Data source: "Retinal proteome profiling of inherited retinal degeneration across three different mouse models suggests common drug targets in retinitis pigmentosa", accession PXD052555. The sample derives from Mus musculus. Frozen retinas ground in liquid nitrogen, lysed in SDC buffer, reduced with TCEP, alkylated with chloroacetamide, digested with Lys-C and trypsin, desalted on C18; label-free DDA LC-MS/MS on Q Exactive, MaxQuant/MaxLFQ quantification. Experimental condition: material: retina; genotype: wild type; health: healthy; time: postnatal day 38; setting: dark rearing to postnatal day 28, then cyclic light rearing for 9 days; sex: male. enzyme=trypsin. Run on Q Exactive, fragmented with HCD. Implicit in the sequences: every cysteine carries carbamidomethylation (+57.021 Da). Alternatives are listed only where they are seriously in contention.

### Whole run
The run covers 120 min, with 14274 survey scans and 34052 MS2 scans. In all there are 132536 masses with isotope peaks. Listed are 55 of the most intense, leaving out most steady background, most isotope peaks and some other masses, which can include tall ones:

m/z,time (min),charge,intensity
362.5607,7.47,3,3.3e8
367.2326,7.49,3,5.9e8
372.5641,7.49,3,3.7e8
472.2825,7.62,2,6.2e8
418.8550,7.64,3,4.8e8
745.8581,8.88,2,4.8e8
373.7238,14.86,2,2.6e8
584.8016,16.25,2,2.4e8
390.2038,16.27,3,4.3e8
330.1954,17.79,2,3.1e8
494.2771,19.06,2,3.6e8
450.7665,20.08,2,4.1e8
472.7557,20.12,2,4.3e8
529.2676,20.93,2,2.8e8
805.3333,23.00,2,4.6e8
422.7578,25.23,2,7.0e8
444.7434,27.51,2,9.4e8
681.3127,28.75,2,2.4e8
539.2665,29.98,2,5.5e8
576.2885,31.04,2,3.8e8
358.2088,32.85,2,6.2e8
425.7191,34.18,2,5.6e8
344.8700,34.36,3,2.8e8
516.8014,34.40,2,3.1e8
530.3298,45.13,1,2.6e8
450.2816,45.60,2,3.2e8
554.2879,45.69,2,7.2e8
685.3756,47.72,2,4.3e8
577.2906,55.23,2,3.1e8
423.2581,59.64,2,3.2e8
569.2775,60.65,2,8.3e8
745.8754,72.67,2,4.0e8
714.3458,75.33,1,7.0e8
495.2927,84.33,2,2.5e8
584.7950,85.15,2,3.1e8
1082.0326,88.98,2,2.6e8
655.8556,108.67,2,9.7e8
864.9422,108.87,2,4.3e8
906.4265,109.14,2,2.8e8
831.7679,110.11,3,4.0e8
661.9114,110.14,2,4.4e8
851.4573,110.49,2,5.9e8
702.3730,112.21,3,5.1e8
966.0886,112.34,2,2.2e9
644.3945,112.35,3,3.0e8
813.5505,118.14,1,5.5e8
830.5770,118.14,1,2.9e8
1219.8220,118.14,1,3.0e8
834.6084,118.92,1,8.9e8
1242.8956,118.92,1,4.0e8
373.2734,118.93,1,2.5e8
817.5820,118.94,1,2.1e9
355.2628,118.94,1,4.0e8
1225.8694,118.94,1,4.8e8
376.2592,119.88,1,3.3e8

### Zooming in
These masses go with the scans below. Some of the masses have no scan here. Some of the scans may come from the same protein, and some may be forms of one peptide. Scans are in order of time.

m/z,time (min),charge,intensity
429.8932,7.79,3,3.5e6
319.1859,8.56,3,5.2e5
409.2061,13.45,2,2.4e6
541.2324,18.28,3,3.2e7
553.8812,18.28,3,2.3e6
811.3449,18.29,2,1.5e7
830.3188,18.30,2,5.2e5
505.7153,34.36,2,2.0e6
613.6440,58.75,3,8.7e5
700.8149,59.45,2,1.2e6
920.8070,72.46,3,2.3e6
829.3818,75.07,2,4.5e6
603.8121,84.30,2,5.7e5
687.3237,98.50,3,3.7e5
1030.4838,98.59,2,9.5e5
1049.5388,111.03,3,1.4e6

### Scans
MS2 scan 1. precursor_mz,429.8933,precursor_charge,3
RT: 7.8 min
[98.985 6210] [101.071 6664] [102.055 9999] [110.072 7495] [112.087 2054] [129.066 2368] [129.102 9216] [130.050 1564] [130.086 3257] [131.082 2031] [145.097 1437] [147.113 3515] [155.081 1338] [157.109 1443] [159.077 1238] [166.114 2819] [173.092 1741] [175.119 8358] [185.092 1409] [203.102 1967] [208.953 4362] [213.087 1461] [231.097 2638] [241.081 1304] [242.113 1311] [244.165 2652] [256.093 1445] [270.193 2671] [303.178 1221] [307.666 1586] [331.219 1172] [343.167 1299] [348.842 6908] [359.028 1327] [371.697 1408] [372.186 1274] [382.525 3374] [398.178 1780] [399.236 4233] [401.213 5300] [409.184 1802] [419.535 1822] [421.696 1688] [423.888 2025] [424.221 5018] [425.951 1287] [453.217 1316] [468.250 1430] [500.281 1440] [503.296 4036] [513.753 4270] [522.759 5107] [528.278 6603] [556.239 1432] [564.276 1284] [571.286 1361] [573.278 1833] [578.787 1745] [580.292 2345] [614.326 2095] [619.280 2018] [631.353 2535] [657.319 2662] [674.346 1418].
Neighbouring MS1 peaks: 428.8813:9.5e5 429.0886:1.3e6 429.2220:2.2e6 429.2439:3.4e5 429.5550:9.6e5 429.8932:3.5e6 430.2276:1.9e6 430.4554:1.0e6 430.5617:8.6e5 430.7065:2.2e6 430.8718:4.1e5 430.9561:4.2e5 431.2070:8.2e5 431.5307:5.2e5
Possible identities: {"RLEEEQAREK": "confident"}
Source protein: Ensconsin (Map7, O88735)
Peak assignments:
mz,ion
101.071,imm Q
102.055,imm E
112.087,imm R-NH3
129.102,y1-H2O
130.086,y1-NH3
147.113,y1
270.193,b2
307.666,y5-NH3(2+)
371.697,y6-H2O(2+)
372.186,y6-NH3(2+)
399.236,b3
423.888,precursor-H2O(3+)
424.221,precursor-NH3(3+)
500.281,a4
503.296,y4
528.278,b4
571.286,b9(2+)
614.326,y5-NH3
631.353,y5
657.319,b5

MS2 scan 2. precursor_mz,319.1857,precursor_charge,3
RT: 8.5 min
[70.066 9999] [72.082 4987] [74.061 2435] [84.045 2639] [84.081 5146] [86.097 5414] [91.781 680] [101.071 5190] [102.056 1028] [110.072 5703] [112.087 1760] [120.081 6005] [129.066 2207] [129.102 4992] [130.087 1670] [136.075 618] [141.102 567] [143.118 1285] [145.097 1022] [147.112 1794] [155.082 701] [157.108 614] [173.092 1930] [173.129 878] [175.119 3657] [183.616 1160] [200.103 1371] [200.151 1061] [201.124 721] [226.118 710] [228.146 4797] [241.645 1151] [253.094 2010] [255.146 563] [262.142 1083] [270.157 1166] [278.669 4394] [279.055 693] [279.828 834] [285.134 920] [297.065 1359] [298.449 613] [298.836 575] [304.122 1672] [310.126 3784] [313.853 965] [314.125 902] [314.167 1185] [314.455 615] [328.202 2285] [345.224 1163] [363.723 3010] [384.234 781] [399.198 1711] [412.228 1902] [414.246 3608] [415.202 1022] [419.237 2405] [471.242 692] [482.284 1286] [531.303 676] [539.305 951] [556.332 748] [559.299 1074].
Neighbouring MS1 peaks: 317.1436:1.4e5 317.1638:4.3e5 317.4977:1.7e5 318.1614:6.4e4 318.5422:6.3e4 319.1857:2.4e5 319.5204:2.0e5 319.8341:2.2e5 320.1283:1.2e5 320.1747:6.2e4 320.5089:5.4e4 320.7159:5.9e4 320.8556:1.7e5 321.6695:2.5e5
Possible identities: {"GATAVPQRR": "confident"}
Source protein: WW domain-binding protein 11 (Wbp11, Q923D5)
Peak assignments:
mz,ion
70.066,imm P
72.082,imm V
74.061,imm T
84.045,imm Q-NH3
101.071,a2
112.087,imm R-NH3
129.066,b2
157.108,y1-H2O
175.119,y1
270.157,y4-NH3(2+)
278.669,y4(2+)
328.202,y5(2+)
363.723,y6(2+)
414.246,y7(2+)
539.305,y4-NH3
556.332,y4

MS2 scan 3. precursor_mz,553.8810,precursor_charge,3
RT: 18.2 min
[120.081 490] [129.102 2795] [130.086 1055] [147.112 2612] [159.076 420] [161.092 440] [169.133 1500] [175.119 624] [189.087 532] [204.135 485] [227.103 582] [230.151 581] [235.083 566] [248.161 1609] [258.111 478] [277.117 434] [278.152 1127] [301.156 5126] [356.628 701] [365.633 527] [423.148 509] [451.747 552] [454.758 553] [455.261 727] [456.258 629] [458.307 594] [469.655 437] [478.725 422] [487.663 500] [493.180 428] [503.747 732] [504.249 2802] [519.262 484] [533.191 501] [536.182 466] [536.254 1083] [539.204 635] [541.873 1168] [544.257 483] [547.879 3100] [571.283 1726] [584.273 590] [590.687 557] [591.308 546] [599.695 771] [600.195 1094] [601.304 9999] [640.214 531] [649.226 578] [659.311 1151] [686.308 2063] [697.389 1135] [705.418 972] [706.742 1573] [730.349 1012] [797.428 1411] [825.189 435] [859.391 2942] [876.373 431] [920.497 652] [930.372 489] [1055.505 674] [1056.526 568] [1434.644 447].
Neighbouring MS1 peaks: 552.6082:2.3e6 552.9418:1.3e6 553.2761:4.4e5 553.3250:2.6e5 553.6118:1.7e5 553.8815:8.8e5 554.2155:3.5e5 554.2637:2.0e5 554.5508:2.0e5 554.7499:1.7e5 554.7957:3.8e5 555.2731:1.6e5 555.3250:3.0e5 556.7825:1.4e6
Possible identities: {"RVAEDDEDDDVDTK with a calcium ion in place of two protons (+37.947 Da); the site is not settled": "probable"}
Source protein: Prothymosin alpha (Ptma, P26350)
Peak assignments:
mz,ion
120.081,b2-NH3(2+)
129.102,y1-H2O
130.086,y1-NH3
147.112,y1
230.151,y2-H2O
248.161,y2
356.628,y6-H2O(2+)
365.633,y6(2+)
423.148,y7(2+)
456.258,b4
487.663,y8(2+)
536.182,y9-H2O(2+)
547.879,precursor-H2O(3+)
571.283,b5
590.687,b10-H2O(2+)
599.695,b10(2+)
600.195,b10(2+) iso1
640.214,b11-H2O(2+)
649.226,b11(2+)
686.308,b6
706.742,b12(2+)
930.372,b8

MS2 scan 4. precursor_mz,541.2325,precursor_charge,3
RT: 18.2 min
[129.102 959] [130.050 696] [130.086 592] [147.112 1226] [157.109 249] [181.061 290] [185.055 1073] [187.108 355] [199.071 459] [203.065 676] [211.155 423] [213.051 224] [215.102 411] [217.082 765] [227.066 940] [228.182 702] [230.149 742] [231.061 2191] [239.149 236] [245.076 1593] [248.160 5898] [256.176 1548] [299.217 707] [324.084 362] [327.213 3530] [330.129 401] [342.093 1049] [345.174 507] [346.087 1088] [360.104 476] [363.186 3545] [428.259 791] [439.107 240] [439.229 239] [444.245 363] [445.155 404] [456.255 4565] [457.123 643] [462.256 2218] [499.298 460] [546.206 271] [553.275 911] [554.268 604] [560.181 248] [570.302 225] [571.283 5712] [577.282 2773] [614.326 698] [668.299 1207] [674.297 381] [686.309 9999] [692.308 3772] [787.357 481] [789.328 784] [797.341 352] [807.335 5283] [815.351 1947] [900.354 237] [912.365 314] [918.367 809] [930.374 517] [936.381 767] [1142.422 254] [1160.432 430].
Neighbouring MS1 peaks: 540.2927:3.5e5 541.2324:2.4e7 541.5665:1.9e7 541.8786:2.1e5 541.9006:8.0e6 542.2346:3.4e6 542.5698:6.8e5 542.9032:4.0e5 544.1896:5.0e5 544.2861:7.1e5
Against scan 3, this peptide measures about 37.95 Da lighter. The peaks in common include scan 3's b4, b5, b6, b8, y1 and y2.
Possible identities: {"RVAEDDEDDDVDTK": "confident"}
Source protein: Prothymosin alpha (Ptma, P26350)
Peak assignments:
mz,ion
129.102,y1-H2O
130.086,y1-NH3
147.112,y1
187.108,int. DV-CO
199.071,int. DT-H2O
203.065,int. DD-CO
215.102,int. DV
217.082,int. DT
227.066,int. ED-H2O
228.182,a2
230.149,y2-H2O
231.061,int. DD
239.149,b2-NH3
245.076,int. ED
248.160,y2
256.176,b2
299.217,a3
327.213,b3
330.129,int. DDV
342.093,int. EDD-H2O
345.174,y3-H2O
346.087,int. DDD
360.104,int. EDD
363.186,y3
428.259,a4
439.229,b4-NH3
444.245,y4-H2O
445.155,int. DDDV
456.255,b4
462.256,y4
553.275,b5-H2O
571.283,b5
577.282,y5
668.299,b6-H2O
674.297,y6-H2O
686.309,b6
692.308,y6
787.357,a7
789.328,y7-H2O
797.341,b7-H2O
807.335,y7
815.351,b7
912.365,b8-H2O
918.367,y8-H2O
930.374,b8
936.381,y8
1142.422,b10-H2O
1160.432,b10

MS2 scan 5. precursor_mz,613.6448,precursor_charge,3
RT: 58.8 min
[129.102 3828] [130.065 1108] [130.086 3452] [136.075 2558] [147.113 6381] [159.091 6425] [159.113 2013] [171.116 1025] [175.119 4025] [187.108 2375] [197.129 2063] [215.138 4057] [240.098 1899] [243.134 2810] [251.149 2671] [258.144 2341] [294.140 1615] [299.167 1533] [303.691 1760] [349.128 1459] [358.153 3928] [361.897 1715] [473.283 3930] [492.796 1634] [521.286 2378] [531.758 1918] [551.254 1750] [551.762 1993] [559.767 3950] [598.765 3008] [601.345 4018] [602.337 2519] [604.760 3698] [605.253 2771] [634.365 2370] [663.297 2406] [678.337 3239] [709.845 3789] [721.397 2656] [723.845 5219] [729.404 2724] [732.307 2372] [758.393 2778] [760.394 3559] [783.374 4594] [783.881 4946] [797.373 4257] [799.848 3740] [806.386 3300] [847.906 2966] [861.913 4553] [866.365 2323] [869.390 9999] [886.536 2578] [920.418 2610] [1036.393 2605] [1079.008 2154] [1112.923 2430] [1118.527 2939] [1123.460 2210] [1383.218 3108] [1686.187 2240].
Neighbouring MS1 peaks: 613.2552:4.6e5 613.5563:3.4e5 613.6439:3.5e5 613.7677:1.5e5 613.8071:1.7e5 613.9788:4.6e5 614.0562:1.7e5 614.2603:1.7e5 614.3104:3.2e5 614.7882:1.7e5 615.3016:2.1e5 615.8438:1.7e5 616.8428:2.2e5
Possible identities: {"LHVGNISPTCTNQELR": "probable"}
Source protein: a variant or close relative of RNA-binding protein 14 (Rbm14, Q8C2Q3)
Peak assignments:
mz,ion
175.119,y1
251.149,b2
521.286,b5
531.758,b10-NH3(2+)
551.254,y9-NH3(2+)
559.767,y9(2+)
634.365,b6
721.397,b7
760.394,y6
920.418,y7
1118.527,y9

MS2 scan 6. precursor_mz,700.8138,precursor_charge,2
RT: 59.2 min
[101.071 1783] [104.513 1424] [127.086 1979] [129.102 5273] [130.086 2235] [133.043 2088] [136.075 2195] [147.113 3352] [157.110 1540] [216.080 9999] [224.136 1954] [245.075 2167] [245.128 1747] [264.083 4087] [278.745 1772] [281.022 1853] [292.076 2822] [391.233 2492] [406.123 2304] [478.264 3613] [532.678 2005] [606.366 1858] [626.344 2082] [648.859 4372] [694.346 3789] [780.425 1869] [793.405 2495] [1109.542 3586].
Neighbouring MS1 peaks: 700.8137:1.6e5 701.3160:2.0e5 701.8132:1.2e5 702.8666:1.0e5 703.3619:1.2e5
Possible identities: {"CMNTTVSESPFK": "confident"}
Source protein: Inorganic pyrophosphatase (Ppa1, Q9D819)
Peak assignments:
mz,ion
129.102,y1-H2O
130.086,y1-NH3
133.043,a1
147.113,y1
245.128,int. PF
264.083,a2
292.076,b2
391.233,y3
406.123,b3
478.264,y4
694.346,y6
793.405,y7
1109.542,y10

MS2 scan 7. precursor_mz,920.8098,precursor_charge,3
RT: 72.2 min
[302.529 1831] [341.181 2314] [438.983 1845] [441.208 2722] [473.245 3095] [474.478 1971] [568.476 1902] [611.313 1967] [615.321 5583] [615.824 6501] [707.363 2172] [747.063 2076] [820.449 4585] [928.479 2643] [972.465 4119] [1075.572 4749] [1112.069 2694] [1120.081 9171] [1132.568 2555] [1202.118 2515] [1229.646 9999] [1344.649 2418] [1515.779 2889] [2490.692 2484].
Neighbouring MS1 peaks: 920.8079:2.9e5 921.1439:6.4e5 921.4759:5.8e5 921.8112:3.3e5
Possible identities: {"LASSYPSQAGVALTANPGPSAPLHSNPR": "probable"}
Source protein: Isoform 2 of C-terminal-binding protein 2 (Ctbp2, P56546-2)
Peak assignments:
mz,ion
341.181,b4-H2O
441.208,int. PSQAG
473.245,y4
615.321,y12(2+)
615.824,y12(2+) iso1
820.449,y7
928.479,y19(2+)
1075.572,y10
1120.081,y23(2+)
1132.568,b12
1229.646,y12
1515.779,y15

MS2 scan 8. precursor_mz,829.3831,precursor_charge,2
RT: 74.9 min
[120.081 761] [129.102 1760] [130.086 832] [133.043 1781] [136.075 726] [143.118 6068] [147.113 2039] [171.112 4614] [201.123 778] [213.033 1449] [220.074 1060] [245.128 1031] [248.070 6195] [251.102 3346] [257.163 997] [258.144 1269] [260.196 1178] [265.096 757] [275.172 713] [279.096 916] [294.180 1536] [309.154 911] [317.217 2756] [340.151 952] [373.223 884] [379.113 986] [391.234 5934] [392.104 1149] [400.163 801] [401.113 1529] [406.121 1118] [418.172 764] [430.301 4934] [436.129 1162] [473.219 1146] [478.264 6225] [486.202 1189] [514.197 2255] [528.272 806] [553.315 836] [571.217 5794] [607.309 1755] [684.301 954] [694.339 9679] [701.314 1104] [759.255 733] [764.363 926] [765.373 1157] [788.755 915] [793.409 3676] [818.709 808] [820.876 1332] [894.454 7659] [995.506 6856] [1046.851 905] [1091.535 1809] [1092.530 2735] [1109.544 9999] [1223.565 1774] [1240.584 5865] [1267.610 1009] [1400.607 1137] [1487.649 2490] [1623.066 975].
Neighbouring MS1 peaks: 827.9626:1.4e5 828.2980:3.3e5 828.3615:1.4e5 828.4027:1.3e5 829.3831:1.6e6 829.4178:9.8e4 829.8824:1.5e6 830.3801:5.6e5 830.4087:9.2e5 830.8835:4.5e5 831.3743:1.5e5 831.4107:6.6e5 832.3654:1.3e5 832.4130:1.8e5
Against scan 6, this peptide measures about 257.14 Da heavier. The peaks in common include scan 6's y1, y3, y4, y6, y7 and y10.
Possible identities: {"GISCMNTTVSESPFK": "confident"}
Source protein: Inorganic pyrophosphatase (Ppa1, Q9D819)
Peak assignments:
mz,ion
120.081,imm F
129.102,y1-H2O
130.086,y1-NH3
133.043,imm C(cam)
143.118,a2
147.113,y1
171.112,b2
201.123,int. IS
220.074,int. SC-CO
245.128,int. PF
248.070,int. SC
258.144,b3
294.180,y2
373.223,y3-H2O
391.234,y3
400.163,b4-H2O
406.121,int. CMN
418.172,b4
478.264,y4
607.309,y5
694.339,y6
793.409,y7
894.454,y8
995.506,y9
1091.535,y10-H2O
1109.544,y10
1223.565,y11-NH3
1240.584,y11
1400.607,y12
1487.649,y13

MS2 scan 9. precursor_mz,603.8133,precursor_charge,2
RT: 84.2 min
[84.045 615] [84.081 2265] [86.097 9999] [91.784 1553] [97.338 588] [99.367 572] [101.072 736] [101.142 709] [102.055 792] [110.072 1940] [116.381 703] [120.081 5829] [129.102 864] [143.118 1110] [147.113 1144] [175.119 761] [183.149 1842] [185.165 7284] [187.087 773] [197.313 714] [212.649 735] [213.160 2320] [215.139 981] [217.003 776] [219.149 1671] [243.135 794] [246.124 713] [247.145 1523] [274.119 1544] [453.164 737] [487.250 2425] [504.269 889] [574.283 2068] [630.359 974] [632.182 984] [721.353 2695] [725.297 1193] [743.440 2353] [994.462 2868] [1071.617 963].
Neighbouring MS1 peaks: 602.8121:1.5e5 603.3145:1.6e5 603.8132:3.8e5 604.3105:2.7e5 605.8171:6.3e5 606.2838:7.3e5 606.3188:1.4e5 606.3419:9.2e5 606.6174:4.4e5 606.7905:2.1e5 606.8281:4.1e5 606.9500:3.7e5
Possible identities: {"LVSWFSPNEK": "confident"}
Source protein: Leukocyte surface antigen CD47 (Cd47, A0A2R8W6P0)
Peak assignments:
mz,ion
84.045,imm E-H2O
84.081,imm K-NH3
86.097,imm L/I
102.055,imm E
120.081,imm F
129.102,y1-H2O
147.113,y1
185.165,a2
213.160,b2
246.124,int. SW-CO
274.119,int. SW
487.250,y4
574.283,y5
721.353,y6
994.462,y8

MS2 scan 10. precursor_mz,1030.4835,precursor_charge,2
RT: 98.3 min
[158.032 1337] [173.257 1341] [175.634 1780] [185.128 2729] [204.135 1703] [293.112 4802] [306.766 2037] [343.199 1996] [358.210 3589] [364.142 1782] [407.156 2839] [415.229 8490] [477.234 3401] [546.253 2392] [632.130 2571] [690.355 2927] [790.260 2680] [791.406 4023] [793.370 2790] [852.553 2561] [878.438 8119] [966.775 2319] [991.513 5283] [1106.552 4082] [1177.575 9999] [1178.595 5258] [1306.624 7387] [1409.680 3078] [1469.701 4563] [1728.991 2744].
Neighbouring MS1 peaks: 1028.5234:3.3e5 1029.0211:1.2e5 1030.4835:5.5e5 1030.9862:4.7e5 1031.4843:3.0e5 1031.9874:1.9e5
Possible identities: {"LAYENYEADLSTFQGPGGK": "confident"}
Source protein: Isoform 2 of C-terminal-binding protein 2 (Ctbp2, P56546-2)
Peak assignments:
mz,ion
185.128,b2
204.135,y2
293.112,int. YE
358.210,y4
407.156,int. YEN
415.229,y5
477.234,b4
690.355,y7
791.406,y8
878.438,y9
991.513,y10
1106.552,y11
1177.575,y12
1306.624,y13
1469.701,y14

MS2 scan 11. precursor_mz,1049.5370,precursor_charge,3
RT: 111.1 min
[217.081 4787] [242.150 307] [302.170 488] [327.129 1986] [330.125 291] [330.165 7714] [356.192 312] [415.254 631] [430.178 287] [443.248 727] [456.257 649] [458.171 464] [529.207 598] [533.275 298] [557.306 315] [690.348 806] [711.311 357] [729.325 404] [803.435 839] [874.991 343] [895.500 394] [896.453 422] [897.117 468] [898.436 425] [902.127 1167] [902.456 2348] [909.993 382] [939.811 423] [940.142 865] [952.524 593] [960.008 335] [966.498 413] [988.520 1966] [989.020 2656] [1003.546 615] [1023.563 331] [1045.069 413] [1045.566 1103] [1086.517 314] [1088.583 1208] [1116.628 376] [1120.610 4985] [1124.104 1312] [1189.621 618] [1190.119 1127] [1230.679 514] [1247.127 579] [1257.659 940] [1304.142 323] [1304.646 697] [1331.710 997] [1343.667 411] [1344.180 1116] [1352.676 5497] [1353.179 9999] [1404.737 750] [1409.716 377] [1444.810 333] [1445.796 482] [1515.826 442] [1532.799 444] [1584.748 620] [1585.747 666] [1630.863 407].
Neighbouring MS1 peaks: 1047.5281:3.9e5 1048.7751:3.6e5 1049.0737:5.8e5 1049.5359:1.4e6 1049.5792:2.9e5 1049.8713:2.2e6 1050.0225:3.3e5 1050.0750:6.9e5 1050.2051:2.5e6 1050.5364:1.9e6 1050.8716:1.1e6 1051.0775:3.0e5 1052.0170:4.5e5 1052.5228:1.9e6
Possible identities: {"SELLPNDMASLGTTALQFHPAGPLQTPSPR": "confident"}
Source protein: Isoform 2 of C-terminal-binding protein 2 (Ctbp2, P56546-2)
Peak assignments:
mz,ion
217.081,b2
242.150,int. LQ
302.170,a3
327.129,int. PND
330.165,b3
415.254,a4
443.248,b4
456.257,y4
458.171,int. PNDM
529.207,int. PNDMA
557.306,y5
895.500,y8
939.811,y27(3+)
940.142,y27(3+) iso1
952.524,y9
960.008,y18(2+)
988.520,y19(2+)
989.020,y19(2+) iso1
1023.563,y10
1045.069,y20(2+)
1088.583,y21(2+)
1120.610,y11
1124.104,y22(2+)
1189.621,y23(2+)
1190.119,y23(2+) iso1
1247.127,y24(2+)
1257.659,y12
1304.142,y25(2+)
1304.646,y25(2+) iso1
1343.667,y26-H2O(2+)
1344.180,y26-NH3(2+)
1352.676,y26(2+)
1353.179,y26(2+) iso1
1404.737,y13
1532.799,y14

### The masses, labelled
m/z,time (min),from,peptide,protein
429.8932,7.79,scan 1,RLEEEQAREK,Map7
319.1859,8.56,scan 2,GATAVPQRR,Wbp11
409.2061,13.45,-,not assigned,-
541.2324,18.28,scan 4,RVAEDDEDDDVDTK,Ptma
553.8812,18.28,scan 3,"RVAEDDEDDDVDTK plus a calcium ion in place of two protons (+37.947 Da), site not determined",Ptma
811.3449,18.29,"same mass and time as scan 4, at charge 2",RVAEDDEDDDVDTK,Ptma
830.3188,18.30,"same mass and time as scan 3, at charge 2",RVAEDDEDDDVDTK + a calcium ion in place of two protons (+37.947 Da) (site open),Ptma
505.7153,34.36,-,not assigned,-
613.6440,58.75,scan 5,LHVGNISPTCTNQELR,a variant or close relative of Rbm14
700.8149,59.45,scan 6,CMNTTVSESPFK,Ppa1
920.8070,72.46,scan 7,LASSYPSQAGVALTANPGPSAPLHSNPR,Ctbp2
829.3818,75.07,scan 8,GISCMNTTVSESPFK,Ppa1
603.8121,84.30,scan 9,LVSWFSPNEK,Cd47
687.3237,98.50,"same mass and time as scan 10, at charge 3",LAYENYEADLSTFQGPGGK,Ctbp2
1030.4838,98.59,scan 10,LAYENYEADLSTFQGPGGK,Ctbp2
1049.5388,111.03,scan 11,SELLPNDMASLGTTALQFHPAGPLQTPSPR,Ctbp2

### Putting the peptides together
- Scans 6 and 8: 2 peptides of Inorganic pyrophosphatase (Ppa1, Q9D819). These scans cover residues 239-253 of its 289 residues.
- Scans 7, 10 and 11: 3 peptides of Isoform 2 of C-terminal-binding protein 2 (Ctbp2, P56546-2). These scans cover residues 262-280, 370-399 and 452-479 of its 988 residues.